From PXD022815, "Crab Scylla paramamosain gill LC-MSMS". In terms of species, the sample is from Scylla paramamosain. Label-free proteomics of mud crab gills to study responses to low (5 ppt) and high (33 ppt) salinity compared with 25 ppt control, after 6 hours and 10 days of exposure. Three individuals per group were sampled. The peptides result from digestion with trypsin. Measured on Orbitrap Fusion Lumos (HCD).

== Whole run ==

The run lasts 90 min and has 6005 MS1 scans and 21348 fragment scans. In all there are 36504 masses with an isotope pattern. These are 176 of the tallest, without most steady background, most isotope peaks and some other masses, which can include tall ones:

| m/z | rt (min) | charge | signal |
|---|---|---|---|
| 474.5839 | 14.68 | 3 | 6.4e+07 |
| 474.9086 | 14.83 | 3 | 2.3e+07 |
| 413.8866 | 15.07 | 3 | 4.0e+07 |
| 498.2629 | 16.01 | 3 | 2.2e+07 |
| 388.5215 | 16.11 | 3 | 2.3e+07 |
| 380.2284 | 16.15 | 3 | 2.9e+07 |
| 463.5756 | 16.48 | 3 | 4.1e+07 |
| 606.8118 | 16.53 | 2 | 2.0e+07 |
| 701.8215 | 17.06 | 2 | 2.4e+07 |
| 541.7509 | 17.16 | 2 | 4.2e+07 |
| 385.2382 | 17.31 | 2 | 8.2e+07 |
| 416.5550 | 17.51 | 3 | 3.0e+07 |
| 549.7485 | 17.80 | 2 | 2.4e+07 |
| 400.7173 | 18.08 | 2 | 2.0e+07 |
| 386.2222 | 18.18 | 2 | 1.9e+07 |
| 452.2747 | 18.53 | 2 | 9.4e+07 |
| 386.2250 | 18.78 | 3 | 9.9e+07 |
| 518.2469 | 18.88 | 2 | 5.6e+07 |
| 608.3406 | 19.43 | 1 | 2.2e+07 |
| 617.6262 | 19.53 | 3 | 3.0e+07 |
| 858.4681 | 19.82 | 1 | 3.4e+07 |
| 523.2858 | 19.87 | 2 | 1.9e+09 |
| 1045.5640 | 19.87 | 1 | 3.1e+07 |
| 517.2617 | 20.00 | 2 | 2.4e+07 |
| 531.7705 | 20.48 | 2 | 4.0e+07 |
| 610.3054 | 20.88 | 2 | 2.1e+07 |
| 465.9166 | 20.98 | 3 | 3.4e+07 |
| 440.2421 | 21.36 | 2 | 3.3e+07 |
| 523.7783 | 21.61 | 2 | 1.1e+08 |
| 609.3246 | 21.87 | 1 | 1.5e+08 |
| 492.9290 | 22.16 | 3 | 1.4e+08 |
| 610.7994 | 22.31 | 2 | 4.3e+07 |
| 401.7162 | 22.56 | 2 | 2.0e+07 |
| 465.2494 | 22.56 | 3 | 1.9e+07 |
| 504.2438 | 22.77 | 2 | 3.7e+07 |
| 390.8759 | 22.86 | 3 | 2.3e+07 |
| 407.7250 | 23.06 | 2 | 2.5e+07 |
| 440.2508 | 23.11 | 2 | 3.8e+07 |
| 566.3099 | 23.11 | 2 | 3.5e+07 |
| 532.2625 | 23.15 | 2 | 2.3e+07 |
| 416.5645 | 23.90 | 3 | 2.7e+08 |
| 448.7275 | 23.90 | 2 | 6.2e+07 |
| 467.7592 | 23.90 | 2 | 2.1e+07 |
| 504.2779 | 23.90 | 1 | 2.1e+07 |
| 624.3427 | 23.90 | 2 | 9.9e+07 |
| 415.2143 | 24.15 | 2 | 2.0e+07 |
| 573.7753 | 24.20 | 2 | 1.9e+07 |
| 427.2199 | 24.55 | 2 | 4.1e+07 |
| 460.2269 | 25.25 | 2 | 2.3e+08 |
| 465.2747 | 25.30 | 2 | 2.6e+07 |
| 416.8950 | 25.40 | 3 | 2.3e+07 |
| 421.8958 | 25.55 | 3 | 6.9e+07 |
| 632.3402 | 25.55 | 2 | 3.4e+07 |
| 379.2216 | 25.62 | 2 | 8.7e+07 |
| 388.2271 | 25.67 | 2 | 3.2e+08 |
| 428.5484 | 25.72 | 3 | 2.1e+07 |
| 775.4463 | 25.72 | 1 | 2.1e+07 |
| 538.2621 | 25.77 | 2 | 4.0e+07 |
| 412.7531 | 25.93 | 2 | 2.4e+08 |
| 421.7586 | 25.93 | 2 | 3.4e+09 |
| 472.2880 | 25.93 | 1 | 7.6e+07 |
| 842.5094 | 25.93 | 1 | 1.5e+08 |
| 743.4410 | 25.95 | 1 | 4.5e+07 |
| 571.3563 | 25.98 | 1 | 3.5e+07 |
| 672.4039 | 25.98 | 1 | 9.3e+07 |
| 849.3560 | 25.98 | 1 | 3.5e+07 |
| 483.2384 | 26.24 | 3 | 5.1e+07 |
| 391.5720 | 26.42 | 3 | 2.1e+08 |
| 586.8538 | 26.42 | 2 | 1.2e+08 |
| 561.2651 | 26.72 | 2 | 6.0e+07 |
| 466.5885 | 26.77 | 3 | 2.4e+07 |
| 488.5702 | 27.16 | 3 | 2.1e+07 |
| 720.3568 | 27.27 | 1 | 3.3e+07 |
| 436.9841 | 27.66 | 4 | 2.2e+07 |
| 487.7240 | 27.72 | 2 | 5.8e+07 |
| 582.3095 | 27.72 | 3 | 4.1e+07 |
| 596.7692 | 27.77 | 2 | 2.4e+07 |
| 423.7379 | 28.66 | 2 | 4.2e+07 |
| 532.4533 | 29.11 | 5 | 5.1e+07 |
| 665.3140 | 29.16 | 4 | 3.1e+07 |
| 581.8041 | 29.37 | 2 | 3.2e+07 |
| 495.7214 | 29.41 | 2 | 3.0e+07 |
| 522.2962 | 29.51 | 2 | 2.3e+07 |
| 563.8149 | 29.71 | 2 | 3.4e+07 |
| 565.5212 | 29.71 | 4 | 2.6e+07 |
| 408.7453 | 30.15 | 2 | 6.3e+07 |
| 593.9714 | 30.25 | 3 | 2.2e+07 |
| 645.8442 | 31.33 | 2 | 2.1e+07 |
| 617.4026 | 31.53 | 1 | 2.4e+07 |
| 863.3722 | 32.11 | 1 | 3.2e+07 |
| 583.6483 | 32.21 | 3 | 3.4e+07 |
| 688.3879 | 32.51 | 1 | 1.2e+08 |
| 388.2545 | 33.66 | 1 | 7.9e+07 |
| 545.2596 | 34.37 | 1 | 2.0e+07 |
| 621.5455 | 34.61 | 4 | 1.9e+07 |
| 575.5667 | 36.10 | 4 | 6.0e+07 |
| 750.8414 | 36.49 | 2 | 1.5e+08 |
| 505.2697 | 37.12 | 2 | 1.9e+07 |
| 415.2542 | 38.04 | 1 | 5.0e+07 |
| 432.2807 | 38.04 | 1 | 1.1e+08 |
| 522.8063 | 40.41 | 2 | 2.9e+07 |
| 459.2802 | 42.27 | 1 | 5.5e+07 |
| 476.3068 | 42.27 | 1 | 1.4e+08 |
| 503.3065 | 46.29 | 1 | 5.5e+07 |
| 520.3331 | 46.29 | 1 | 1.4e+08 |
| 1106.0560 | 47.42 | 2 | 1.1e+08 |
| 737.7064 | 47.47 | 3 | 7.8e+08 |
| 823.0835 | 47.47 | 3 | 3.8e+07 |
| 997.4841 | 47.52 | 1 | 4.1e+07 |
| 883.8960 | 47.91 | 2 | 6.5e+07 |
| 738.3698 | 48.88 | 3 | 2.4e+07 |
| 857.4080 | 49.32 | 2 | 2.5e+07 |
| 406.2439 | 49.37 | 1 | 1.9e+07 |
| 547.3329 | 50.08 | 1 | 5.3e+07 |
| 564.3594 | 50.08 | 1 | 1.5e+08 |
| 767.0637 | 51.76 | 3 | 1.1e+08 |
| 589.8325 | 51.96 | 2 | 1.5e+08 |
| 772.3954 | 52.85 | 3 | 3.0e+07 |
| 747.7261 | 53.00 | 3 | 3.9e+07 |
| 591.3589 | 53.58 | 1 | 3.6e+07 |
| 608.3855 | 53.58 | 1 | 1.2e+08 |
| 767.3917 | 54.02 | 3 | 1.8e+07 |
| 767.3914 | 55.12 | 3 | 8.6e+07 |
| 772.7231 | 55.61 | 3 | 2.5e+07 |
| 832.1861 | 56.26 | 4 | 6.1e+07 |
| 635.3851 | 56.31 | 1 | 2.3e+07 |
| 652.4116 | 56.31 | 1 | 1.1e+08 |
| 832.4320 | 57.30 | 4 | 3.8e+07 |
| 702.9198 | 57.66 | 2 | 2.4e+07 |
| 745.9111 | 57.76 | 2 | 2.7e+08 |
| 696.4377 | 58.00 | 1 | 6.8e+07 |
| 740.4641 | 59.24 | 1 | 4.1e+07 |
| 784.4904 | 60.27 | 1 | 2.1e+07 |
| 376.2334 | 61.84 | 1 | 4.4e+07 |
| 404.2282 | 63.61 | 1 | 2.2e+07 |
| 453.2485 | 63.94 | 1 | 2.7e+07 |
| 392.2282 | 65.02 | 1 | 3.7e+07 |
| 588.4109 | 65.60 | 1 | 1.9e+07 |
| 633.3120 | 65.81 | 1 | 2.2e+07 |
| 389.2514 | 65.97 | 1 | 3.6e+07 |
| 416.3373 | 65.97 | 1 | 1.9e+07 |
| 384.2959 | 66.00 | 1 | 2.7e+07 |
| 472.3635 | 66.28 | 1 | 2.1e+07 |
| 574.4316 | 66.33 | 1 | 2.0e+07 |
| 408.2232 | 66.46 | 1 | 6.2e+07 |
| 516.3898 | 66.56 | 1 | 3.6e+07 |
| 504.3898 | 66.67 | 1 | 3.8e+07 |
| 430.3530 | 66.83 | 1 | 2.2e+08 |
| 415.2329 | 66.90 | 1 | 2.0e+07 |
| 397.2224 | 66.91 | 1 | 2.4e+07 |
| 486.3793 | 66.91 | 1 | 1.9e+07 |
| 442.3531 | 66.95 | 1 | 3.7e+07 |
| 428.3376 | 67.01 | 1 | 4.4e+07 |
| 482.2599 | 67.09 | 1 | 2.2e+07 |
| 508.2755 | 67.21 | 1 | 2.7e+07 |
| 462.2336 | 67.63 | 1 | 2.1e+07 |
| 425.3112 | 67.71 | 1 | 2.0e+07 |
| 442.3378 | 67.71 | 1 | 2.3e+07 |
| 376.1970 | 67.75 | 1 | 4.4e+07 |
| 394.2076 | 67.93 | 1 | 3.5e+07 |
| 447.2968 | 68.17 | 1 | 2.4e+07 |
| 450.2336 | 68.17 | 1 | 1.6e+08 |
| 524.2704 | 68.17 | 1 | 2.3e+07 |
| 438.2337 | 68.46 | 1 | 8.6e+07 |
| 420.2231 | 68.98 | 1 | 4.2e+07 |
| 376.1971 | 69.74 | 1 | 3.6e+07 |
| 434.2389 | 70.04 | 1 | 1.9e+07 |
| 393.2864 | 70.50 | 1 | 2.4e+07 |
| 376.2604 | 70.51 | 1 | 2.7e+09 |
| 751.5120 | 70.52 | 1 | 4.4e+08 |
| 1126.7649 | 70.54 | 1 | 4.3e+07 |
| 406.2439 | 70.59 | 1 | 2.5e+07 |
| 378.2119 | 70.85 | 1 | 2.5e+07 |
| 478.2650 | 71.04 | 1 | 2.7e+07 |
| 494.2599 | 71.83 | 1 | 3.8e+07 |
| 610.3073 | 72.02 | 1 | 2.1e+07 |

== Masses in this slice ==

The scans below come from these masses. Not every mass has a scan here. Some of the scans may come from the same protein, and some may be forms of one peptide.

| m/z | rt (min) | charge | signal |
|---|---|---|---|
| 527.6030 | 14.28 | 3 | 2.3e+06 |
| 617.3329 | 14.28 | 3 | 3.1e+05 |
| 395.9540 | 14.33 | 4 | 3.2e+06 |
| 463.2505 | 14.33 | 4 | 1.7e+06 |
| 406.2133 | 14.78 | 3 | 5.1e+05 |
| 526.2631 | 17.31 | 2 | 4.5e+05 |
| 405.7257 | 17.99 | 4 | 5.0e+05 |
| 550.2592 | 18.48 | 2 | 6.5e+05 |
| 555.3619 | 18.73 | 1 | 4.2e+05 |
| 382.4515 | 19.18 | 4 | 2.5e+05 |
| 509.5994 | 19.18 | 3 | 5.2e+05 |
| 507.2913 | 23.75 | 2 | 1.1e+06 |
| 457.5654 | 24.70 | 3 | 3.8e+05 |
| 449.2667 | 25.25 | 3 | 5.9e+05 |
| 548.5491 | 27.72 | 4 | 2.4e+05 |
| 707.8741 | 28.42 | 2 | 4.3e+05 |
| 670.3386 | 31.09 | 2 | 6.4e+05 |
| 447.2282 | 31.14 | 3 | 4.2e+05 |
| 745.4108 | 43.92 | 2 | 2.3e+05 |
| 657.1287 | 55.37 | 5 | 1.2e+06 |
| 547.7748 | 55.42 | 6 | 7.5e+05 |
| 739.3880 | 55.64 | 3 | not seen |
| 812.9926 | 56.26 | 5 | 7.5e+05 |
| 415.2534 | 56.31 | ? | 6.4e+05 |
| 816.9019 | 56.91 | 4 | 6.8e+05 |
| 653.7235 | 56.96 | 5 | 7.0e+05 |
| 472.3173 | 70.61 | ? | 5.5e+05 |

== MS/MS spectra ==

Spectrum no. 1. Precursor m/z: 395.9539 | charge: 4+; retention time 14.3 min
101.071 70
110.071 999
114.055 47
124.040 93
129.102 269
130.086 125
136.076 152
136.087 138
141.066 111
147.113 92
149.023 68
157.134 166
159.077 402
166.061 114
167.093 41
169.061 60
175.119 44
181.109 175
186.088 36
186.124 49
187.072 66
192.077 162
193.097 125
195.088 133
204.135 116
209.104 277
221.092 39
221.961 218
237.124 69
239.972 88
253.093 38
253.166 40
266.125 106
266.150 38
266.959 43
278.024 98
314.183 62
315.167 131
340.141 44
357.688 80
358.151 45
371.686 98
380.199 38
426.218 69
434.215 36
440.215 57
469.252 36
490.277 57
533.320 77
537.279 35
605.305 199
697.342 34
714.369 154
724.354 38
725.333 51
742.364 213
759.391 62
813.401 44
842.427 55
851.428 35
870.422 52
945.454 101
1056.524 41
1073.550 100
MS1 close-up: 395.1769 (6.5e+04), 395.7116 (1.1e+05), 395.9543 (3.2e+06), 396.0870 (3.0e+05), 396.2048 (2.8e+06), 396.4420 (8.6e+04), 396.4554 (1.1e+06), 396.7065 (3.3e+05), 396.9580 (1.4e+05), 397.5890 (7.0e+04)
Suggested sequence: DAIAHGYIRDHQGK
Confidence in the match: 90%
Alternative assignments: none
Source protein: Tyrosinase copper-binding domain-containing protein (O3P69_015327, A0AAW0T520)
Peak assignments: imm(H) = 110.071, a(2) = 159.077, y(1)-18 = 129.102, imm(Y) = 136.076, y(3)-17 = 315.167, y(1)-17 = 130.086, y(2) = 204.135, int. AHG = 266.125, y(9) = 1073.550, y(1) = 147.113, imm(Q) = 101.071, b(2) = 187.072, y(3)-18 = 314.183, b(2)-18 = 169.061, int. GYIR = 490.277, y(2)-18 = 186.124, int. HGY = 358.151, y(9)-17 = 1056.524, y(4) = 469.252, y(9)^2 = 537.279

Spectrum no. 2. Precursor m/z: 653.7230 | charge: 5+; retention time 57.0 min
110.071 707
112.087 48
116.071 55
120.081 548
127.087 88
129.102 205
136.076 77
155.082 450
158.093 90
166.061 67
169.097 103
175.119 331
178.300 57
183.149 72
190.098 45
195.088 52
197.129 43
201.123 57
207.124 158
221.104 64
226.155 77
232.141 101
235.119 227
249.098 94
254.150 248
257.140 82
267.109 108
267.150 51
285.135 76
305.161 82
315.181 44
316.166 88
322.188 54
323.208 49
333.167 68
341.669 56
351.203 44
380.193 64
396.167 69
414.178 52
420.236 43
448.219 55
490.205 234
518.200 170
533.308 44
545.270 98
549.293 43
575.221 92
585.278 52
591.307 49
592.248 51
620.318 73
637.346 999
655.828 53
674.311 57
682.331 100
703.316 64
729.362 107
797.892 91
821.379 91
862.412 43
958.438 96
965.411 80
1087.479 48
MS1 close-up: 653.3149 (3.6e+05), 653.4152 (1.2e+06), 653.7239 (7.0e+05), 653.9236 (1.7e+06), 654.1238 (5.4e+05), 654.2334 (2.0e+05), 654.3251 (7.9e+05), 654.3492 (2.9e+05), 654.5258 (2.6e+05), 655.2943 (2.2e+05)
Suggested sequence: (-17.03)-QGDPHGKFDLPPGVLEHFETATRDPAFFR
Confidence in the match: 90%
Alternative assignments: none
Source protein: Tyrosinase copper-binding domain-containing protein (O3P69_015327, A0AAW0T520)
Peak assignments: y(5) = 637.346, imm(H) = 110.071, imm(F) = 120.081, int. PG = 155.082, y(1) = 175.119, int. PGV = 254.150, a(5) = 490.205, int. PH = 235.119, b(5) = 518.200, int. PH-28 = 207.124, int. EH = 267.109, y(12)^2 = 729.362, int. PA = 169.097, int. PHGKFD = 682.331, int. EH-18 = 249.098, b(6) = 575.221, y(13)^2 = 797.892, y(1)-17 = 158.093, int. PG-28 = 127.087, int. PAF = 316.166, int. HF-28 = 257.140, y(2)-17 = 305.161, b(9) = 965.411, int. HF = 285.135, y(5)-17 = 620.318, int. EHF-18 = 396.167, b(7) = 703.316, int. LEH = 380.193, int. GKFD = 448.219, y(2) = 322.188, y(11)^2 = 655.828, int. HG = 195.088, int. EHF = 414.178, y(10)^2 = 591.307, imm(R-17) = 112.087, int. PPGV = 351.203, y(14)^2 = 862.412, int. PHGK = 420.236

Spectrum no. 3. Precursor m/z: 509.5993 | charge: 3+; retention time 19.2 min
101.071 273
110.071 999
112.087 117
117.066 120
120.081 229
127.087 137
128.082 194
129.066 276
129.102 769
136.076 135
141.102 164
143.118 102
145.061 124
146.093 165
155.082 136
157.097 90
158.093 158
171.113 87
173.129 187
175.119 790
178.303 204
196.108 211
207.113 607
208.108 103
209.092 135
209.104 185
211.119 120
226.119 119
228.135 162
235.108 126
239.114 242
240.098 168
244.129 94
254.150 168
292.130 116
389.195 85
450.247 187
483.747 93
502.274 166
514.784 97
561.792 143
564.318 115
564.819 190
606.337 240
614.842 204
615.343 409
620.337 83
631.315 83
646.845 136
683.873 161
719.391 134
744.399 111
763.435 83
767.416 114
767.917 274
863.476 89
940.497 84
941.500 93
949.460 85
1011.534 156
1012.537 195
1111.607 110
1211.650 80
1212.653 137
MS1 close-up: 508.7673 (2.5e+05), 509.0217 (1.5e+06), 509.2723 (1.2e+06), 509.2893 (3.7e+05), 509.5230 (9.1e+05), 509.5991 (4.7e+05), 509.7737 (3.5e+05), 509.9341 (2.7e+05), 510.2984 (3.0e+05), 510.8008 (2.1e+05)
Suggested sequence: SFGLGVGGPGHTERR
Confidence in the match: 90%
Alternative assignments: none
Source protein: Phosphoribosylformylglycinamidine synthase (O3P69_011668, A0AAW0TAH1)
Peak assignments: imm(H) = 110.071, y(1) = 175.119, a(2) = 207.113, imm(F) = 120.081, int. GLG = 228.135, y(1)-17 = 158.093, y(11)^2 = 561.792, y(13)^2 = 646.845, b(2) = 235.108, imm(R-17) = 112.087, b(3) = 292.130, b(11)^2 = 483.747, y(9)-17 = 949.460
Probably mixed in: SGVQQPAHTVAGRLEQAQR, charge 4, m/z 509.02; its peaks: b(2) = 145.061, b(3) = 244.129, y(4) = 502.274, y(5) = 631.315, y(6) = 744.399

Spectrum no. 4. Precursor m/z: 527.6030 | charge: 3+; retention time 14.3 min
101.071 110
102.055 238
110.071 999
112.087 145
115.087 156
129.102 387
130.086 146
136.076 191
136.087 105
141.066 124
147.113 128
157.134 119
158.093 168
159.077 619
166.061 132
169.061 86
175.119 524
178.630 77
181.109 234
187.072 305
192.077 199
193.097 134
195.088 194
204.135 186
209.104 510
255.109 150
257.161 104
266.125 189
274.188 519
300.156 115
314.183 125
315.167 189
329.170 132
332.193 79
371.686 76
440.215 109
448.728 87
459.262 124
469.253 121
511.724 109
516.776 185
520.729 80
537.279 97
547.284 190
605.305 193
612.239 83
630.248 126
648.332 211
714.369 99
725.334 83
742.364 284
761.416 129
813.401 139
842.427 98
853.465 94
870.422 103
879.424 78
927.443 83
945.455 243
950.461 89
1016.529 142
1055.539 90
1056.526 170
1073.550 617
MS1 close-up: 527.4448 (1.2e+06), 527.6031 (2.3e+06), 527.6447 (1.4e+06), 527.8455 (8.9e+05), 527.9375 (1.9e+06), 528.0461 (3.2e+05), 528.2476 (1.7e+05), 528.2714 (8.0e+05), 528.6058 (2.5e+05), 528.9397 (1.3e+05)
Same neutral mass as scan 1, at another charge and at about the same time. The peaks in common include scan 1's b(2), y(1), y(2), y(4), y(9) and y(9)^2.
Suggested sequence: DAIAHGYIRDHQGK
Confidence in the match: 99%
Alternative assignments: none
Source protein: Tyrosinase copper-binding domain-containing protein (O3P69_015327, A0AAW0T520)
Peak assignments: imm(H) = 110.071, a(2) = 159.077, y(9) = 1073.550, y(1)-18 = 129.102, b(2) = 187.072, imm(Y) = 136.076, int. AHG = 266.125, y(3)-17 = 315.167, y(2) = 204.135, y(9)-17 = 1056.526, y(1)-17 = 130.086, imm(R-17) = 112.087, y(8) = 1016.529, y(1) = 147.113, y(3)-18 = 314.183, y(4) = 469.253, b(3) = 300.156, imm(Q) = 101.071, y(9)^2 = 537.279, y(7) = 853.465, y(9)-18 = 1055.539, b(2)-18 = 169.061, y(3) = 332.193

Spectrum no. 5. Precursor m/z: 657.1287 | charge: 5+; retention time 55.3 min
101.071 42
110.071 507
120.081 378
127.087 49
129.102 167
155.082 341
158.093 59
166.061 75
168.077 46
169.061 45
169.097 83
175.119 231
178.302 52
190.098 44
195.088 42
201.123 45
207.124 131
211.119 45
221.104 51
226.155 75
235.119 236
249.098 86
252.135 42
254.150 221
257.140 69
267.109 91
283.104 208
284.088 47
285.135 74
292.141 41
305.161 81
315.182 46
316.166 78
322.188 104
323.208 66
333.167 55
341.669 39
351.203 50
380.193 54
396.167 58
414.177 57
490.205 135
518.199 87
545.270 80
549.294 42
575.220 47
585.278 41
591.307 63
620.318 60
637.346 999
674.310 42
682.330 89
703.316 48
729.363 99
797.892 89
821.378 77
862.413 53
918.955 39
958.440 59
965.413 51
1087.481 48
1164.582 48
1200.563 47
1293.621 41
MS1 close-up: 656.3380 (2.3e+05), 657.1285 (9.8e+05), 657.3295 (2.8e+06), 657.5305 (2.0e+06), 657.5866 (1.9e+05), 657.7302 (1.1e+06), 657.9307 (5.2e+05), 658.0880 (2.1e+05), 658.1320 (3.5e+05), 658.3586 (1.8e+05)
Compared with scan 2, the neutral mass is about 17.03 Da heavier. Shared peaks include scan 2's y(1), y(2), y(5), y(10)^2, y(12)^2, y(13)^2 and y(14)^2.
Suggested sequence: QGDPHGKFDLPPGVLEHFETATRDPAFFR
Confidence in the match: 90%
Alternative assignments: none
Source protein: Tyrosinase copper-binding domain-containing protein (O3P69_015327, A0AAW0T520)
Peak assignments: y(5) = 637.346, imm(H) = 110.071, imm(F) = 120.081, int. PG = 155.082, int. PH = 235.119, y(1) = 175.119, int. PGV = 254.150, b(3)-18 = 283.104, int. PH-28 = 207.124, y(2) = 322.188, y(12)^2 = 729.363, int. EH = 267.109, int. PHGKFD = 682.330, y(13)^2 = 797.892, b(5)-17 = 518.199, int. EH-18 = 249.098, int. PA = 169.097, y(2)-17 = 305.161, int. PAF = 316.166, int. HF = 285.135, int. HF-28 = 257.140, y(10)^2 = 591.307, y(5)-17 = 620.318, a(2) = 158.093, int. EHF-18 = 396.167, int. EHF = 414.177, int. LEH = 380.193, y(14)^2 = 862.413, b(9)-17 = 965.413, int. PPGV = 351.203, int. PG-28 = 127.087, y(10)-17 = 1164.582, b(7)-17 = 703.316, b(6)-17 = 575.220, b(3)-17 = 284.088, b(2)-18 = 168.077, b(2)-17 = 169.061, int. PPG = 252.135, int. HG = 195.088, a(1) = 101.071, int. PHG = 292.141, y(11)-17 = 1293.621, y(15)^2 = 918.955

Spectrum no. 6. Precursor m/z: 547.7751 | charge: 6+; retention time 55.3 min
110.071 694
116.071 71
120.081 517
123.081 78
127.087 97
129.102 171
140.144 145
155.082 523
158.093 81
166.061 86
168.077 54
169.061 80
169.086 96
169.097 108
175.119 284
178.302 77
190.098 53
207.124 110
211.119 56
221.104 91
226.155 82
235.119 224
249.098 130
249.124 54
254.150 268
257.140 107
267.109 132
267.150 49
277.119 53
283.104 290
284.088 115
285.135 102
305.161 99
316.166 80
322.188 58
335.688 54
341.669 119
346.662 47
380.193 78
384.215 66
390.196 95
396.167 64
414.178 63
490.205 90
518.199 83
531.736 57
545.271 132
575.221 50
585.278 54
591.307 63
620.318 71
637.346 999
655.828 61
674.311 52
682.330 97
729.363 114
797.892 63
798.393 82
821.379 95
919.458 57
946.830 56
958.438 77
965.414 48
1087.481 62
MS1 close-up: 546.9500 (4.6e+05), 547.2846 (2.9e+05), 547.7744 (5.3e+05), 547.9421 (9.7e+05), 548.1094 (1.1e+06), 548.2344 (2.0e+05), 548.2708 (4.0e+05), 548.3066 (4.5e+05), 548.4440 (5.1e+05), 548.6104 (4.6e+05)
The same neutral mass as scan 5, in a different charge state and at about the same time. Shared peaks include that scan's y(1), y(2), y(5), y(10)^2, y(12)^2 and y(13)^2.
Suggested sequence: QGDPHGKFDLPPGVLEHFETATRDPAFFR
Confidence in the match: 90%
Alternative assignments: none
Source protein: Tyrosinase copper-binding domain-containing protein (O3P69_015327, A0AAW0T520)
Peak assignments: y(5) = 637.346, imm(H) = 110.071, int. PG = 155.082, imm(F) = 120.081, b(3)-18 = 283.104, y(1) = 175.119, int. PGV = 254.150, int. PH = 235.119, int. EH = 267.109, int. EH-18 = 249.098, b(3)-17 = 284.088, y(12)^2 = 729.363, int. PH-28 = 207.124, int. PA = 169.097, int. HF-28 = 257.140, int. HF = 285.135, y(2)-17 = 305.161, int. PG-28 = 127.087, int. PHGKFD = 682.330, b(5)-17 = 518.199, y(13)^2 iso1 = 798.393, a(2) = 158.093, b(2)-17 = 169.061, int. PAF = 316.166, int. LEH = 380.193, y(5)-17 = 620.318, int. EHF-18 = 396.167, int. EHF = 414.178, y(13)^2 = 797.892, y(10)^2 = 591.307, y(11)^2 = 655.828, y(2) = 322.188, int. FE-28 = 249.124, b(2)-18 = 168.077, int. FE = 277.119, b(6)-17 = 575.221, b(9)-17 = 965.414

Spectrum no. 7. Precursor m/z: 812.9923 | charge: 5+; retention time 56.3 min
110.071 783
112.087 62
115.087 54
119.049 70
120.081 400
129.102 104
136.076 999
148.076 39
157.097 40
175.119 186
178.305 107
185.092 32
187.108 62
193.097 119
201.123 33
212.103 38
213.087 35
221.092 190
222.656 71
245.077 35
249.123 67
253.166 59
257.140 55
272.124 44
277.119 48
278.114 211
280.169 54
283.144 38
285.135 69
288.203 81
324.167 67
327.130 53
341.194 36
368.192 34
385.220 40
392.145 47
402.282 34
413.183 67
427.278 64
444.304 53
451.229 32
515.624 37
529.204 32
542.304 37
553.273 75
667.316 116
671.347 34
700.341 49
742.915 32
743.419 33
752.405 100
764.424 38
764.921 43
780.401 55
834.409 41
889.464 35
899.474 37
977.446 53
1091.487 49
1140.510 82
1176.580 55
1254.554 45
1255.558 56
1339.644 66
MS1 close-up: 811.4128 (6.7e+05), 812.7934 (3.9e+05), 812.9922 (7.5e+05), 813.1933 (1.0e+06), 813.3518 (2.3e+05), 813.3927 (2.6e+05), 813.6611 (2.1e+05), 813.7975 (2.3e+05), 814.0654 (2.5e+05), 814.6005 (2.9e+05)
Suggested sequence: YGGYFPSRPDNIHFEDVDGVADIRDM(+15.99)LLYEDRIR at M+1
Confidence in the match: 85%
Alternative assignments: none
Source protein: Tyrosinase copper-binding domain-containing protein (O3P69_015327, A0AAW0T520)
Peak assignments: imm(Y) = 136.076, imm(H) = 110.071, imm(F) = 120.081, b(3) = 278.114, b(2) = 221.092, y(1) = 175.119, a(2) = 193.097, int. PSRPDN = 667.316, int. GV-28 = 129.102, b(10) = 1140.510, y(2) = 288.203, int. PSRPD = 553.273, y(3)^2 = 222.656, int. HF = 285.135, int. FE-28 = 249.123, y(3)-17 = 427.278, imm(R-17) = 112.087, b(11) iso1 = 1255.558, int. HF-28 = 257.140, y(4)^2 = 280.169, y(3) = 444.304, int. PDN = 327.130, int. FE = 277.119, int. FED = 392.145, b(11) = 1254.554, int. VDG = 272.124, y(6)-17 = 834.409, int. GV = 157.097, int. DIR = 385.220, y(4)-17 = 542.304, int. PSR = 341.194, int. ED = 245.077, int. PD = 213.087, y(5)-17 = 671.347, int. HFED = 529.204, int. PS = 185.092

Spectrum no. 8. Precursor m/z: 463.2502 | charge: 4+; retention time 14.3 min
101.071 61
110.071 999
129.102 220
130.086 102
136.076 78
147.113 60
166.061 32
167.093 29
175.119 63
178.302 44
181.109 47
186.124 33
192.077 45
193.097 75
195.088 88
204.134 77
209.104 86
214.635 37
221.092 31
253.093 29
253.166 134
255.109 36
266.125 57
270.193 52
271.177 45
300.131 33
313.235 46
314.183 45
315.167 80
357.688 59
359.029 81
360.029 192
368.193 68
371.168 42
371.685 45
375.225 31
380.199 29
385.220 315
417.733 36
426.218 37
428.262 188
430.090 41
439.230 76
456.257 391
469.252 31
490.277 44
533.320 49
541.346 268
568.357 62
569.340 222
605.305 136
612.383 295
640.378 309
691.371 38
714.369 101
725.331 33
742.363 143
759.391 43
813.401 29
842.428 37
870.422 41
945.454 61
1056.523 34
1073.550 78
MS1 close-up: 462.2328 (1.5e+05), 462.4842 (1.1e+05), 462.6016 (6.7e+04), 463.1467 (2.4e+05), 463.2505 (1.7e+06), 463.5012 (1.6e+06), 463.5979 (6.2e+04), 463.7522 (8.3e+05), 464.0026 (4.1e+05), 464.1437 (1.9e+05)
Compared with scan 4, this peptide measures about 269.18 Da heavier. Recurring here: scan 4's y(1), y(2), y(4) and y(9). Shifted by that mass: scan 4's b(2) to 456.257 (b(4) here), b(3) to 569.340 (b(5) here).
Suggested sequence: IRDAIAHGYIRDHQGK
Confidence in the match: 99%
Alternative assignments: none
Source protein: Tyrosinase copper-binding domain-containing protein (O3P69_015327, A0AAW0T520)
Peak assignments: imm(H) = 110.071, b(4) = 456.257, b(3) = 385.220, b(6) = 640.378, a(6) = 612.383, a(5) = 541.346, b(5) = 569.340, y(1)-18 = 129.102, a(4) = 428.262, b(2)-17 = 253.166, y(1)-17 = 130.086, int. HG = 195.088, int. AH = 209.104, y(3)-17 = 315.167, imm(Y) = 136.076, y(9) = 1073.550, y(2) = 204.134, b(4)-17 = 439.230, int. GY-28 = 193.097, b(3)-17 = 368.193, imm(Q) = 101.071, y(1) = 147.113, int. HQ = 266.125, b(2) = 270.193, int. AH-28 = 181.109, y(3)-18 = 314.183, int. GYIR = 490.277, b(12)^2 = 691.371, b(8)^2 = 417.733, y(9)-17 = 1056.523, y(2)-18 = 186.124, y(4) = 469.252, int. GY = 221.092, int. DH = 253.093, int. HG-28 = 167.093

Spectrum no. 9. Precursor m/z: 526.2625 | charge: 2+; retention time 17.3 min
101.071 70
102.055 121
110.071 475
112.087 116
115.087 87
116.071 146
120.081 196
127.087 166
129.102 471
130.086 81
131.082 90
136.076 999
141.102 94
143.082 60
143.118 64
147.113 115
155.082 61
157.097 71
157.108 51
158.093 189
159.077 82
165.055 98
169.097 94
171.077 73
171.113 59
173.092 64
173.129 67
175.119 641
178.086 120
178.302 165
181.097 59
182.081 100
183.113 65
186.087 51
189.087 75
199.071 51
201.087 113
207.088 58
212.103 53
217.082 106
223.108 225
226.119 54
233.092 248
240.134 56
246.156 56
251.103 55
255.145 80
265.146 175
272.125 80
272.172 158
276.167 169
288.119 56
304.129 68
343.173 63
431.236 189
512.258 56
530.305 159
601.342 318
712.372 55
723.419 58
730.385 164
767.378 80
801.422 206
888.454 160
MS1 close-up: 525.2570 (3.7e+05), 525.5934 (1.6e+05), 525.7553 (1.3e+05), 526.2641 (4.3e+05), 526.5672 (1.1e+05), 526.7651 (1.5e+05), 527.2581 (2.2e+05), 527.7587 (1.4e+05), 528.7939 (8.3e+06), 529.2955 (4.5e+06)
Suggested sequence: YSAEAVANAR
Confidence in the match: 99%
Alternative assignments: none
Source protein: Coatomer subunit beta' (O3P69_006311, A0AAW0U2U8)
Peak assignments: imm(Y) = 136.076, y(1) = 175.119, y(6) = 601.342, b(2)-18 = 233.092, a(2) = 223.108, y(8) = 801.422, y(1)-17 = 158.093, y(4) = 431.236, y(7) = 730.385, y(9) = 888.454, y(5) = 530.305, imm(E) = 102.055, imm(R-17) = 112.087, int. AE = 201.087, int. SA-28 = 131.082, int. SA = 159.077, int. AEA = 272.125, b(3)-18 = 304.129, int. AV-28 = 143.118, int. AE-28 = 173.092, y(3)-17 = 343.173, int. AV = 171.113, int. SAE = 288.119, y(2) = 246.156, y(7)-18 = 712.372, b(2) = 251.103, int. AN = 186.087, y(1)-18 = 157.108

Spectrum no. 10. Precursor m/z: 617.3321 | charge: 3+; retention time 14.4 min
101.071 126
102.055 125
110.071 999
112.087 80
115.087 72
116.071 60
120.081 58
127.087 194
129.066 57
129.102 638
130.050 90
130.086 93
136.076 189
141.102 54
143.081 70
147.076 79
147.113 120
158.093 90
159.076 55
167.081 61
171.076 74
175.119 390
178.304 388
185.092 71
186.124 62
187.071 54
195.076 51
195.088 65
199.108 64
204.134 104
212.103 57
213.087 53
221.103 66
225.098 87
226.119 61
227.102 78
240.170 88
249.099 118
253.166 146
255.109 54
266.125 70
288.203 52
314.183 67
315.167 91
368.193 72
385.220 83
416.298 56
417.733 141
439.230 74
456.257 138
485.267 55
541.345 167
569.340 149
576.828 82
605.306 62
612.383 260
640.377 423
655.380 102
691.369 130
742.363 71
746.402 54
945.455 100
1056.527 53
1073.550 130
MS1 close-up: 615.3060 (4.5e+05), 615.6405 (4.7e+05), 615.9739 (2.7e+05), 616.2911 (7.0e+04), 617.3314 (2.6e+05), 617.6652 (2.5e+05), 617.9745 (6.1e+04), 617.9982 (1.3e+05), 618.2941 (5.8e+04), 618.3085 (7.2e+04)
The same neutral mass as scan 8, at another charge and at about the same time. The peaks in common include scan 8's b(4), b(5), b(6), b(8)^2, b(12)^2, y(1), y(2) and y(9).
Suggested sequence: IRDAIAHGYIRDHQGK
Confidence in the match: 99%
Alternative assignments: none
Source protein: Tyrosinase copper-binding domain-containing protein (O3P69_015327, A0AAW0T520)
Peak assignments: imm(H) = 110.071, y(1)-18 = 129.102, b(6) = 640.377, a(6) = 612.383, b(2)-17^2 = 127.087, imm(Y) = 136.076, a(5) = 541.345, b(5) = 569.340, b(2)-17 = 253.166, b(8)^2 = 417.733, b(4) = 456.257, y(9) = 1073.550, b(12)^2 = 691.369, imm(Q) = 101.071, y(1) = 147.113, y(2) = 204.134, y(1)-17 = 130.086, y(3)-17 = 315.167, b(3) = 385.220, imm(R-17) = 112.087, b(4)-17 = 439.230, b(3)-17 = 368.193, int. HQ = 266.125, y(3)-18 = 314.183, int. HG = 195.088, y(2)-18 = 186.124, int. DA-28 = 159.076, int. DA = 187.071, y(9)-17 = 1056.527

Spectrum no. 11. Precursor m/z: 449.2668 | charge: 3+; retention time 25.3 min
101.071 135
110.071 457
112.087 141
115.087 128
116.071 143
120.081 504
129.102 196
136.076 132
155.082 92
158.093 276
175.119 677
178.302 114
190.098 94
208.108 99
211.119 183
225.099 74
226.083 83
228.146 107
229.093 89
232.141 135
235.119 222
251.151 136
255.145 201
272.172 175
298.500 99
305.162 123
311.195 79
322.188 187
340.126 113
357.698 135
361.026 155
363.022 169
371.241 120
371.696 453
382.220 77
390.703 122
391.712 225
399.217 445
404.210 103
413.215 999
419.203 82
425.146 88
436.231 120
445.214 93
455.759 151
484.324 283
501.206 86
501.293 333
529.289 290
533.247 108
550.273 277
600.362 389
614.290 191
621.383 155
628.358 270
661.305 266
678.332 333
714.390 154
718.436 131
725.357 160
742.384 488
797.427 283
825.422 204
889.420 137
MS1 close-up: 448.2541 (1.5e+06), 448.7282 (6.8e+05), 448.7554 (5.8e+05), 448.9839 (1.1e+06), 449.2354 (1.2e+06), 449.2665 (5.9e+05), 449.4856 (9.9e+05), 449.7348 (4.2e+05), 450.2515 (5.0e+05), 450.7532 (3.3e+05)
Suggested sequence: ARPGFVPHIVPR
Confidence in the match: 99%
Alternative assignments: none
Source protein: E3 ubiquitin-protein ligase CBL (O3P69_000532, A0AAW0UTR8)
Peak assignments: y(1) = 175.119, imm(F) = 120.081, imm(H) = 110.071, a(6) = 600.362, a(5) = 501.293, b(5) = 529.289, y(4) = 484.324, y(1)-17 = 158.093, b(6) = 628.358, y(2)-17 = 255.145, b(2)-17 = 211.119, y(2) = 272.172, y(5) = 621.383, imm(R-17) = 112.087, y(6) = 718.436, y(3) = 371.241, b(2) = 228.146, y(5)^2 = 311.195, b(4) = 382.220
Probably mixed in: KLRDDGGM(+15.99)ILQNNFR, charge 4, m/z 448.98; its peaks: y(2) = 322.188, y(3) = 436.231, y(4) = 550.273, y(5) = 678.332, b(7) = 742.384, b(8) = 889.420

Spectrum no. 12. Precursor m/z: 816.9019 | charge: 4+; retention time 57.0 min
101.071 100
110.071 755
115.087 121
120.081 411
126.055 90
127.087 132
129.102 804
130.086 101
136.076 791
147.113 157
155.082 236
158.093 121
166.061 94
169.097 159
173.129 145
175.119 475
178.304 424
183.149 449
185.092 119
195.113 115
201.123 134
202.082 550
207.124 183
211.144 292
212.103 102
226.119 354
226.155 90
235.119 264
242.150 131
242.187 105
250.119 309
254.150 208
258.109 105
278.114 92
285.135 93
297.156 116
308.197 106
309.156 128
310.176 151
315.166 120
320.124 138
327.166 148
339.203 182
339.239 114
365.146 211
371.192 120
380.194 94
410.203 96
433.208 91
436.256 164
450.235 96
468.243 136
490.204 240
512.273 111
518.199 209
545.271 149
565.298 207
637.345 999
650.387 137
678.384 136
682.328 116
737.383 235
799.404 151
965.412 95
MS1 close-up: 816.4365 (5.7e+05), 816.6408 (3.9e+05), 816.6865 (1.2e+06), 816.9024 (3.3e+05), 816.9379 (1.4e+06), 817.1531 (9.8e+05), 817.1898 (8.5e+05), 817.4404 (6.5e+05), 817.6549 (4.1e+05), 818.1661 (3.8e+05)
Same neutral mass as scan 2, in a different charge state and at about the same time. The peaks in common include scan 2's b(5), b(9), y(1) and y(5).
Suggested sequence: (-17.03)-QGDPHGKFDLPPGVLEHFETATRDPAFFR
Confidence in the match: 60%
Alternative assignments: none
Source protein: Tyrosinase copper-binding domain-containing protein (O3P69_015327, A0AAW0T520), if the peptide is right
Peak assignments: y(5) = 637.345, imm(H) = 110.071, y(1) = 175.119, imm(F) = 120.081, a(5) = 490.204, b(5) = 518.199, int. PGV = 254.150, y(1)-17 = 158.093, int. PHGKFD = 682.328, int. LPP = 308.197, imm(Q) = 101.071, b(9) = 965.412, int. LEH = 380.194

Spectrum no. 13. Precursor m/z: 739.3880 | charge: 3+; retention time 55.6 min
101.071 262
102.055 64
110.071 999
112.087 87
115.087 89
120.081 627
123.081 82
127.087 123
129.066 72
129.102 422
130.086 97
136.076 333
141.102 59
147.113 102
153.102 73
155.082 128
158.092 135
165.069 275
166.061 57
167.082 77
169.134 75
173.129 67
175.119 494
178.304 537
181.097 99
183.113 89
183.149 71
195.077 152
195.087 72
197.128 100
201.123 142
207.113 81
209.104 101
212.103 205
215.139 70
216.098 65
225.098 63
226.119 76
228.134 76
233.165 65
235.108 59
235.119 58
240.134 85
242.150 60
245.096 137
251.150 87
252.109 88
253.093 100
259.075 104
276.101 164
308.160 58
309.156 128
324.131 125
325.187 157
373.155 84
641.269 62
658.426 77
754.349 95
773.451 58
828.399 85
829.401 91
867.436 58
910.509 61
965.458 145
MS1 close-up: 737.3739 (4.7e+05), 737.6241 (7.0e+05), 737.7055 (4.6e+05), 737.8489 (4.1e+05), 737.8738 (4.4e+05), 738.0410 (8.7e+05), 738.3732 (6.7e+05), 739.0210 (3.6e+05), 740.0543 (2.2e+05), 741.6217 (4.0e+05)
Suggested sequence: AHDYPGLLLQATATGNASFIR
Confidence in the match: 90%
Alternative assignments: none
Source protein: Coatomer subunit beta' (O3P69_006311, A0AAW0U2U8)
Peak assignments: imm(H) = 110.071, imm(F) = 120.081, y(1) = 175.119, imm(Y) = 136.076, imm(Q) = 101.071, y(1)-17 = 158.092, b(3) = 324.131, b(2) = 209.104, b(7) = 754.349, imm(R-17) = 112.087, b(6) = 641.269, b(8) = 867.436

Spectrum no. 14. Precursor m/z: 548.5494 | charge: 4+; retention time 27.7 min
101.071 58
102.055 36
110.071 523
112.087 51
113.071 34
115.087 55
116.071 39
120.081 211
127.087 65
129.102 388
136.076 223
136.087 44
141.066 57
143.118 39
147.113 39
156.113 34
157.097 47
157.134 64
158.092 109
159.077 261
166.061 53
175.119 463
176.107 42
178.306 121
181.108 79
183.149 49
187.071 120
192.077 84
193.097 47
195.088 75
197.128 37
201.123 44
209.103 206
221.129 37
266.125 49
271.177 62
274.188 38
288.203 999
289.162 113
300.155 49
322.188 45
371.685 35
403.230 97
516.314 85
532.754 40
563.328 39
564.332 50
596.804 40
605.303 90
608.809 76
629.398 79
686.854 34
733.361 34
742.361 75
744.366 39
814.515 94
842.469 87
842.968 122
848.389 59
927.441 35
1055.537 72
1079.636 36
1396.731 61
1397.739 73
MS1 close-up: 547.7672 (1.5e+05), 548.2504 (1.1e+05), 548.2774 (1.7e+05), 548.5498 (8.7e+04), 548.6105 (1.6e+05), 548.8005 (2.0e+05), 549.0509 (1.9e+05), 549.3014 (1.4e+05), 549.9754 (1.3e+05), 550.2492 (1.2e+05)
Compared with scan 4, the neutral mass is about 610.38 Da heavier. The peaks in common include scan 4's b(2) and b(3). Moved by the same mass, divided by the ion's charge: that scan's y(2) to 814.515 (y(7) here), y(4) to 1079.636 (y(9) here), y(9)^2 to 842.469 (y(14)^2 here).
Suggested sequence: DAIAHGYIRDHQGKIIDLR
Confidence in the match: 99%
Alternative assignments: none
Source protein: Tyrosinase copper-binding domain-containing protein (O3P69_015327, A0AAW0T520)
Peak assignments: y(2) = 288.203, imm(H) = 110.071, y(1) = 175.119, a(2) = 159.077, imm(Y) = 136.076, int. AH = 209.103, y(14)^2 iso1 = 842.968, b(2) = 187.071, y(1)-17 = 158.092, y(3) = 403.230, y(7) = 814.515, y(14)^2 = 842.469, y(4) = 516.314, y(5) = 629.398, int. AH-28 = 181.108, int. HG = 195.088, y(2)-17 = 271.177, imm(Q) = 101.071, imm(R-17) = 112.087, int. HQ = 266.125, b(3) = 300.155, int. IAH = 322.188, y(9) = 1079.636

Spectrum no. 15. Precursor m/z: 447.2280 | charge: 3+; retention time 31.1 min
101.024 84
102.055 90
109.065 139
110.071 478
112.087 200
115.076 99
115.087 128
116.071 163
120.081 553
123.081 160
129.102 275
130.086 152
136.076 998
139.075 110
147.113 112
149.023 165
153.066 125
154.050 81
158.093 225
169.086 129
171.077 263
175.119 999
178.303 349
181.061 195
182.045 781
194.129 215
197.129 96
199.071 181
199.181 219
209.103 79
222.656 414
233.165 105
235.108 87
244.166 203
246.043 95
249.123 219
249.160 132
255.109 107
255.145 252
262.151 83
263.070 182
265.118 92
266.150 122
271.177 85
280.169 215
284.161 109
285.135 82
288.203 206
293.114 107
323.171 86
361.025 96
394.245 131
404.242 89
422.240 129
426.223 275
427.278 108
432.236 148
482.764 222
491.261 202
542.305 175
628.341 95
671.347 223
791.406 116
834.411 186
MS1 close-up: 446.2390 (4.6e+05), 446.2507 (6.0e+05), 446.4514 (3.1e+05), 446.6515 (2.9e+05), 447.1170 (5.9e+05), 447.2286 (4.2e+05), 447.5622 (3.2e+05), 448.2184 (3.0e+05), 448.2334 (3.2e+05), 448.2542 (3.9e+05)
Suggested sequence: DM(+15.99)LLYEDRIR
Confidence in the match: 99%
Alternative assignments: none
Source protein: Tyrosinase copper-binding domain-containing protein (O3P69_015327, A0AAW0T520)
Peak assignments: y(1) = 175.119, imm(Y) = 136.076, y(3)^2 = 222.656, y(6)^2 = 426.223, y(1)-17 = 158.093, y(5)-17 = 671.347, y(7)^2 = 482.764, y(4)^2 = 280.169, y(2) = 288.203, imm(R-17) = 112.087, y(6)-17 = 834.411, b(2) = 263.070, b(2)-64 = 199.071, y(4)-17 = 542.305, y(3)-17 = 427.278, imm(E) = 102.055, y(2)-17 = 271.177

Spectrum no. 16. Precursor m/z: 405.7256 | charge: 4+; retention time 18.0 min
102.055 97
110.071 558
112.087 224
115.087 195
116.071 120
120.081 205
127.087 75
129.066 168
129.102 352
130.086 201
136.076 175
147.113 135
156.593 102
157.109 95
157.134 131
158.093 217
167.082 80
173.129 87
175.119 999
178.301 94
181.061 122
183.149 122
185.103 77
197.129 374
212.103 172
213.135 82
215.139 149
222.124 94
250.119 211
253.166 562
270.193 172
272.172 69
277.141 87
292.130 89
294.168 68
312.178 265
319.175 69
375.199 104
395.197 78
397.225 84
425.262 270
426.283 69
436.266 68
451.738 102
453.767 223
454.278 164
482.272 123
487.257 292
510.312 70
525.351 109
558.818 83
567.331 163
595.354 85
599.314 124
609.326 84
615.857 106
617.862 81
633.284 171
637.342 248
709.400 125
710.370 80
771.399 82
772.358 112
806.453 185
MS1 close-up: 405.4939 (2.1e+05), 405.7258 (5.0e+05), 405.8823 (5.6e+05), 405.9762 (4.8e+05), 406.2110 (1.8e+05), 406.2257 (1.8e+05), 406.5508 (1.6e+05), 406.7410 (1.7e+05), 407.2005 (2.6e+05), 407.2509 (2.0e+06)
Suggested sequence: NM(+15.99)KPNLLRPDLHR
Confidence in the match: 95%
Alternative assignments: none
Source protein: SMB domain-containing protein (O3P69_007356, A0AAW0V3Y8)
Peak assignments: y(1) = 175.119, imm(H) = 110.071, y(3) = 425.262, y(2) = 312.178, y(5) = 637.342, imm(R-17) = 112.087, y(7)^2 = 453.767, y(1)-17 = 158.093, y(9)^2 = 567.331, int. LRPD = 482.272, y(10)^2 = 615.857, y(2)^2 = 156.593, y(1)-18 = 157.109, y(6)^2 = 397.225, y(9)-17^2 = 558.818, y(3)^2 = 213.135, y(8)^2 = 510.312, y(5)^2 = 319.175, y(2)-18 = 294.168

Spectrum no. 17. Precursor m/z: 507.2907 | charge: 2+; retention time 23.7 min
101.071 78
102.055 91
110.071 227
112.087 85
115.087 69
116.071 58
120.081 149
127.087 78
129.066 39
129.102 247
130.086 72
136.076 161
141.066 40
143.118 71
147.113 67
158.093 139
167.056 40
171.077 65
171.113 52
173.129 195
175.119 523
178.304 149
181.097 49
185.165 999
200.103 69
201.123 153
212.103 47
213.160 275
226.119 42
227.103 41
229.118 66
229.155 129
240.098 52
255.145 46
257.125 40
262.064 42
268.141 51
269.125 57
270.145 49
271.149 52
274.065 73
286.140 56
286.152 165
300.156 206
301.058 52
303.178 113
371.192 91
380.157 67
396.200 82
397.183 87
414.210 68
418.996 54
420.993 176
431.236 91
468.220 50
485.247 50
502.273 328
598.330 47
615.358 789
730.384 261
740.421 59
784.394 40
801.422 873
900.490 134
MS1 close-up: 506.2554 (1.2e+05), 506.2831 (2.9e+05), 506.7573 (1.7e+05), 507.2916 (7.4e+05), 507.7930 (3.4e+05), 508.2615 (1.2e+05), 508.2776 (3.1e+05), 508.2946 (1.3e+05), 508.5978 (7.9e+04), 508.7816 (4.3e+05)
Suggested sequence: LVADLAQQR
Confidence in the match: 99%
Alternative assignments: none
Source protein: Coatomer subunit beta' (O3P69_006311, A0AAW0U2U8)
Peak assignments: a(2) = 185.165, y(7) = 801.422, y(5) = 615.358, y(1) = 175.119, y(4) = 502.273, b(2) = 213.160, y(6) = 730.384, int. ADL = 300.156, y(2)-17 = 286.152, int. DL-28 = 201.123, y(1)-17 = 158.093, y(8) = 900.490, y(2) = 303.178, y(3) = 431.236, int. ADLA = 371.192, imm(R-17) = 112.087, imm(Q) = 101.071, int. VA-28 = 143.118, int. AQ = 200.103, y(3)-17 = 414.210, int. DL = 229.118, int. VAD = 286.140, int. VA = 171.113, y(4)-17 = 485.247, y(5)-17 = 598.330, y(7)-17 = 784.394, int. QQ = 257.125

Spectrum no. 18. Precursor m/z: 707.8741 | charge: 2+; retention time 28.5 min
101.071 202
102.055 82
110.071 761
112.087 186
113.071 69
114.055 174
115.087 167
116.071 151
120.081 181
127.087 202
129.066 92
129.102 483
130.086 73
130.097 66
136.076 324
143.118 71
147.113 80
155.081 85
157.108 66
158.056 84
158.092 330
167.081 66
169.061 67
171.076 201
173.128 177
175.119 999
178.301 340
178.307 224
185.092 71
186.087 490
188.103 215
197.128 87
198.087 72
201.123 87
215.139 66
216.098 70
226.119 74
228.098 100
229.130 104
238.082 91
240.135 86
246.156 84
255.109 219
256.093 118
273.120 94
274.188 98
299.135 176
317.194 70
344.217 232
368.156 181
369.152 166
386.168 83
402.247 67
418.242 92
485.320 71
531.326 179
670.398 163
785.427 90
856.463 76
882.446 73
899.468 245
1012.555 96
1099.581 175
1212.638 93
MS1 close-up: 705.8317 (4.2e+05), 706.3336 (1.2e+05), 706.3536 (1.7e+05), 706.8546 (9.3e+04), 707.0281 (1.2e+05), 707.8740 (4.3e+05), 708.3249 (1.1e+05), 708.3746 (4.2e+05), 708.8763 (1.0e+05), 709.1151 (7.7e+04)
Suggested sequence: (+42.01)-AGQSINDRLTAAR
Confidence in the match: 99%
Alternative assignments: none
Source protein: ENTH domain-containing protein (O3P69_018640, A0AAW0T342)
Peak assignments: y(1) = 175.119, y(1)-17 = 158.092, y(8)-17 = 899.468, y(6)^2 = 344.217, int. GQS-18 = 255.109, imm(Q) = 101.071, b(2) = 171.076, imm(R-17) = 112.087, b(4)-18 = 368.156, y(5) = 531.326, b(3) = 299.135, y(10)-17 = 1099.581, b(1) = 114.055, y(6)-17 = 670.398, y(2)-17 = 229.130, y(9)-17 = 1012.555, int. GQS = 273.120, y(4) = 418.242, y(7)-17 = 785.427, y(2) = 246.156, b(4) = 386.168, y(3) = 317.194, y(1)-18 = 157.108

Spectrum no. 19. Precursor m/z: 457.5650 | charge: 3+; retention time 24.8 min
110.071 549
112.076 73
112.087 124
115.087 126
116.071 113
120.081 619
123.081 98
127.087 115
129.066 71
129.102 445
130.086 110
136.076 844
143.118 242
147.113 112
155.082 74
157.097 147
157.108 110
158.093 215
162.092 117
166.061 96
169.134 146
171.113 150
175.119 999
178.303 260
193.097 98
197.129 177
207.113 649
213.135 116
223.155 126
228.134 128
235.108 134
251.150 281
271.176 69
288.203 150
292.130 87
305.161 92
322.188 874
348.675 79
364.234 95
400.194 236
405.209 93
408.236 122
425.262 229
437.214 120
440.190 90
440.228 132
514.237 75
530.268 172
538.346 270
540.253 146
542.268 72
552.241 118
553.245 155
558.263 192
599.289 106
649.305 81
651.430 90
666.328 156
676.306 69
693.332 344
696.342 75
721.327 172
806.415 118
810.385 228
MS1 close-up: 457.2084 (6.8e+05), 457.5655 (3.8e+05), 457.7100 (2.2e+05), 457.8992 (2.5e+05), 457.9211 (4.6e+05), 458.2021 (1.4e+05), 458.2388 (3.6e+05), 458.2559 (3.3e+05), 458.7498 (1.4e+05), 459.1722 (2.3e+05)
Compared with scan 3, this peptide measures about 156.10 Da lighter. Shared peaks include scan 3's b(2), b(3) and y(1).
Suggested sequence: SFGLGVGGPGHTER
Confidence in the match: 99%
Alternative assignments: none
Source protein: Phosphoribosylformylglycinamidine synthase (O3P69_011668, A0AAW0TAH1)
Peak assignments: y(1) = 175.119, a(2) = 207.113, imm(F) = 120.081, imm(H) = 110.071, y(8) = 810.385, y(1)-17 = 158.093, b(2) = 235.108, int. GLG = 228.134, imm(R-17) = 112.087, y(1)-18 = 157.108, y(5) = 599.289, b(4) = 405.209, b(3) = 292.130, y(6)^2 = 348.675, y(6) = 696.342, y(4) = 542.268
Probably mixed in: RQDGTYIIHLR, charge 3, m/z 457.92; its peaks: y(2) = 288.203, b(3) = 400.194, y(3) = 425.262, y(4) = 538.346, b(5) = 558.263, y(5) = 651.430, b(6) = 721.327

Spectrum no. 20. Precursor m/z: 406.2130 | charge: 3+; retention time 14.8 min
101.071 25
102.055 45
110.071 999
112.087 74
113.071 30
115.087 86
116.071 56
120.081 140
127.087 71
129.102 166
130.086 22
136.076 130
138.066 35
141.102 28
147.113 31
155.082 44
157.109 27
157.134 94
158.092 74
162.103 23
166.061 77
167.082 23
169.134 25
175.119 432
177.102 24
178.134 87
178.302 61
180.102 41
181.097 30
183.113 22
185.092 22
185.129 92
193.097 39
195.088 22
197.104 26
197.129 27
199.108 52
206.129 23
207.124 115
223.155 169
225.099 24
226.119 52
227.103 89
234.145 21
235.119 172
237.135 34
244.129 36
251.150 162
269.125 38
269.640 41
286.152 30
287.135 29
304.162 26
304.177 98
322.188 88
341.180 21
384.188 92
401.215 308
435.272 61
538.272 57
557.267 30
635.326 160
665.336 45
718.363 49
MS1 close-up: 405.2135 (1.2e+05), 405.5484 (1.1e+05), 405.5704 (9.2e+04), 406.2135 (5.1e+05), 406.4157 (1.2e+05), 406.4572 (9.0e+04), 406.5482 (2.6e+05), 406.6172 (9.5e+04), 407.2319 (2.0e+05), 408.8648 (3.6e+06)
Suggested sequence: HLALM(+15.99)PHPER
Confidence in the match: 99%
Alternative assignments: none
Source protein: Phosphoribosylformylglycinamidine synthase (O3P69_011668, A0AAW0TAH1)
Peak assignments: imm(H) = 110.071, y(1) = 175.119, y(3) = 401.215, int. PH = 235.119, a(2) = 223.155, b(2) = 251.150, y(5) = 635.326, int. PH-28 = 207.124, b(3)-18 = 304.177, int. LA-28 = 157.134, y(3)-17 = 384.188, int. LA = 185.129, int. PE = 227.103, b(3) = 322.188, imm(R-17) = 112.087, y(1)-17 = 158.092, b(4) = 435.272, y(4) = 538.272, int. PE-28 = 199.108, y(6)-64 = 718.363, imm(E) = 102.055, y(4)^2 = 269.640, y(2)-18 = 286.152, y(2)-17 = 287.135, y(1)-18 = 157.109, y(2) = 304.162

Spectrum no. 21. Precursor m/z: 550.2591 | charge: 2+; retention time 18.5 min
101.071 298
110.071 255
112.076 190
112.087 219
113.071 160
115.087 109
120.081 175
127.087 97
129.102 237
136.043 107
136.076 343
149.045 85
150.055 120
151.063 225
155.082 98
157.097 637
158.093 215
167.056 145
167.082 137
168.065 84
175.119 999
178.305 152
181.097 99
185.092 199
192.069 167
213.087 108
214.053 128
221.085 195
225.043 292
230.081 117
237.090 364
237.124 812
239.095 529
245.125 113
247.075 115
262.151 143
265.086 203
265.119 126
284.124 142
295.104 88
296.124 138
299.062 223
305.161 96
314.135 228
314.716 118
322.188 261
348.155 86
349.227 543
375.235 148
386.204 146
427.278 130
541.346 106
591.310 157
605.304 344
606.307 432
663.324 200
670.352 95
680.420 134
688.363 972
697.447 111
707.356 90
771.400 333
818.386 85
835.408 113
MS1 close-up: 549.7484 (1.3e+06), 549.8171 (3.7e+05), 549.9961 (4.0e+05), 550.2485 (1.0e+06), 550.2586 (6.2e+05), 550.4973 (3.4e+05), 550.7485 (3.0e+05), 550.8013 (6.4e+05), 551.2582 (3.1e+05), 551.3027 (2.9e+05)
Suggested sequence: TYM(+15.99)PSEISR
Confidence in the match: 99%
Alternative assignments: none
Source protein: Coatomer subunit beta' (O3P69_006311, A0AAW0U2U8)
Peak assignments: y(1) = 175.119, y(6) = 688.363, a(2) = 237.124, imm(Y) = 136.076, y(7)-64 = 771.400, int. PSE = 314.135, imm(R-17) = 112.087, y(1)-17 = 158.093, y(5) = 591.310, y(3) = 375.235, y(2) = 262.151, int. PSE-18 = 296.124, b(2) = 265.119, y(2)-17 = 245.125, y(6)-18 = 670.352, b(3)-64 = 348.155

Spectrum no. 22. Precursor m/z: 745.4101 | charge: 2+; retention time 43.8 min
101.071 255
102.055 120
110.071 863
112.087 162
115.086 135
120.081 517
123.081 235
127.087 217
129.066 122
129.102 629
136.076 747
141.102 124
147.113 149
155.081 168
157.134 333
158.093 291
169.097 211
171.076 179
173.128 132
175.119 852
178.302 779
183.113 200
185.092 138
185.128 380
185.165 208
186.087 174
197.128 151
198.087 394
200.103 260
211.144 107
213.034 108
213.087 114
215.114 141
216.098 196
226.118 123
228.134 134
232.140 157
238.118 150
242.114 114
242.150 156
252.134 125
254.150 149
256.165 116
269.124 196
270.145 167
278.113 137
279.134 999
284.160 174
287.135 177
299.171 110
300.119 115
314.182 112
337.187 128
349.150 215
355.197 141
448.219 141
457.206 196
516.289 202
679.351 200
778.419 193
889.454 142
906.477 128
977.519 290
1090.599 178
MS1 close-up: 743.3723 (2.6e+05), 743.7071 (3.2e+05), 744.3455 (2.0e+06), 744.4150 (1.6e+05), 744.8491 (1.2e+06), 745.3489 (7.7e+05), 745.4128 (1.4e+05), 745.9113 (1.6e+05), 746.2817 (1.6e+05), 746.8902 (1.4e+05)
Suggested sequence: LAGSALAQVYGQVGR
Confidence in the match: 99%
Alternative assignments: none
Source protein: Phosphoribosylformylglycinamidine synthase (O3P69_011668, A0AAW0TAH1)
Peak assignments: y(1) = 175.119, imm(Y) = 136.076, int. AGS-18 = 198.087, b(2) = 185.128, a(2) = 157.134, y(1)-17 = 158.093, y(9) = 977.519, imm(Q) = 101.071, int. YGQ = 349.150, y(5) = 516.289, y(6) = 679.351, int. AGS = 216.098, y(7) = 778.419, y(10) = 1090.599, int. AGSA = 287.135, imm(R-17) = 112.087, y(2) = 232.140, b(3) = 242.150, y(8)-17 = 889.454, y(2)-17 = 215.114, int. QVYG = 448.219, y(8) = 906.477, int. ALA = 256.165, y(3)-17 = 314.182, int. AQV = 299.171

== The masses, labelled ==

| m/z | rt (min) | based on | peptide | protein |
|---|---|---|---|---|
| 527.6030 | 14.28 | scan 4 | DAIAHGYIRDHQGK | Tyrosinase copper-binding domain-containing protein (A0AAW0T520) |
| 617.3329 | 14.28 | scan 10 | IRDAIAHGYIRDHQGK | Tyrosinase copper-binding domain-containing protein (A0AAW0T520) |
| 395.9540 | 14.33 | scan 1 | DAIAHGYIRDHQGK | Tyrosinase copper-binding domain-containing protein (A0AAW0T520) |
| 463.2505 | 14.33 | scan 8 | IRDAIAHGYIRDHQGK | Tyrosinase copper-binding domain-containing protein (A0AAW0T520) |
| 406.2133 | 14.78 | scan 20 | HLALM(+15.99)PHPER | Phosphoribosylformylglycinamidine synthase (A0AAW0TAH1) |
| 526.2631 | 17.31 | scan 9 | YSAEAVANAR | Coatomer subunit beta' (A0AAW0U2U8) |
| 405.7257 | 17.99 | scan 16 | NM(+15.99)KPNLLRPDLHR | SMB domain-containing protein (A0AAW0V3Y8) |
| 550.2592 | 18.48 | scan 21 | TYM(+15.99)PSEISR | Coatomer subunit beta' (A0AAW0U2U8) |
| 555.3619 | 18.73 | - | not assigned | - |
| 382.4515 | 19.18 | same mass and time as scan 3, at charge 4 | SFGLGVGGPGHTERR | Phosphoribosylformylglycinamidine synthase (A0AAW0TAH1) |
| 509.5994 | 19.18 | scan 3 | SFGLGVGGPGHTERR | Phosphoribosylformylglycinamidine synthase (A0AAW0TAH1) |
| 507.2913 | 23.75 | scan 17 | LVADLAQQR | Coatomer subunit beta' (A0AAW0U2U8) |
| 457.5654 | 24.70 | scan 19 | SFGLGVGGPGHTER | Phosphoribosylformylglycinamidine synthase (A0AAW0TAH1) |
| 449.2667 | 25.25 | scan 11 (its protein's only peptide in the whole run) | ARPGFVPHIVPR | E3 ubiquitin-protein ligase CBL (A0AAW0UTR8) (rests on one peptide) |
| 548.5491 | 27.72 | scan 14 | DAIAHGYIRDHQGKIIDLR | Tyrosinase copper-binding domain-containing protein (A0AAW0T520) |
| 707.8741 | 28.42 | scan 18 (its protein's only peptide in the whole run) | (+42.01)-AGQSINDRLTAAR | ENTH domain-containing protein (A0AAW0T342) (rests on one peptide) |
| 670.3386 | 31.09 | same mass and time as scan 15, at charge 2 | DM(+15.99)LLYEDRIR | Tyrosinase copper-binding domain-containing protein (A0AAW0T520) |
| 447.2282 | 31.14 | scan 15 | DM(+15.99)LLYEDRIR | Tyrosinase copper-binding domain-containing protein (A0AAW0T520) |
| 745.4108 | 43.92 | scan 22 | LAGSALAQVYGQVGR | Phosphoribosylformylglycinamidine synthase (A0AAW0TAH1) |
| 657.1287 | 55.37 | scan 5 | QGDPHGKFDLPPGVLEHFETATRDPAFFR | Tyrosinase copper-binding domain-containing protein (A0AAW0T520) |
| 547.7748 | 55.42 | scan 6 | QGDPHGKFDLPPGVLEHFETATRDPAFFR | Tyrosinase copper-binding domain-containing protein (A0AAW0T520) |
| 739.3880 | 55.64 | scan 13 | AHDYPGLLLQATATGNASFIR | Coatomer subunit beta' (A0AAW0U2U8) |
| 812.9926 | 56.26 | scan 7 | YGGYFPSRPDNIHFEDVDGVADIRDM(+15.99)LLYEDRIR at M+1 | Tyrosinase copper-binding domain-containing protein (A0AAW0T520) |
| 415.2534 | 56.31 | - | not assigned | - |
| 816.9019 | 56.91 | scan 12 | (-17.03)-QGDPHGKFDLPPGVLEHFETATRDPAFFR (uncertain) | Tyrosinase copper-binding domain-containing protein (A0AAW0T520), if the peptide is right |
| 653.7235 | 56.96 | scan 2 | (-17.03)-QGDPHGKFDLPPGVLEHFETATRDPAFFR | Tyrosinase copper-binding domain-containing protein (A0AAW0T520) |
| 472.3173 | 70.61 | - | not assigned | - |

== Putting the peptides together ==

- Scans 1, 2, 4, 5, 6, 7, 8, 10, 14 and 15: 6 peptides of Tyrosinase copper-binding domain-containing protein (O3P69_015327, A0AAW0T520). These scans cover residues 281-333 and 371-399 of its 668 residues. Scan 12 may belong here too.
- Scans 3, 19, 20 and 22: 4 peptides of Phosphoribosylformylglycinamidine synthase (O3P69_011668, A0AAW0TAH1). These scans cover residues 363-377, 818-832 and 1251-1260 of its 1303 residues.
- Scans 9, 13, 17 and 21: 4 peptides of Coatomer subunit beta' (O3P69_006311, A0AAW0U2U8). These scans cover residues 491-500, 673-681, 694-714 and 761-769 of its 828 residues.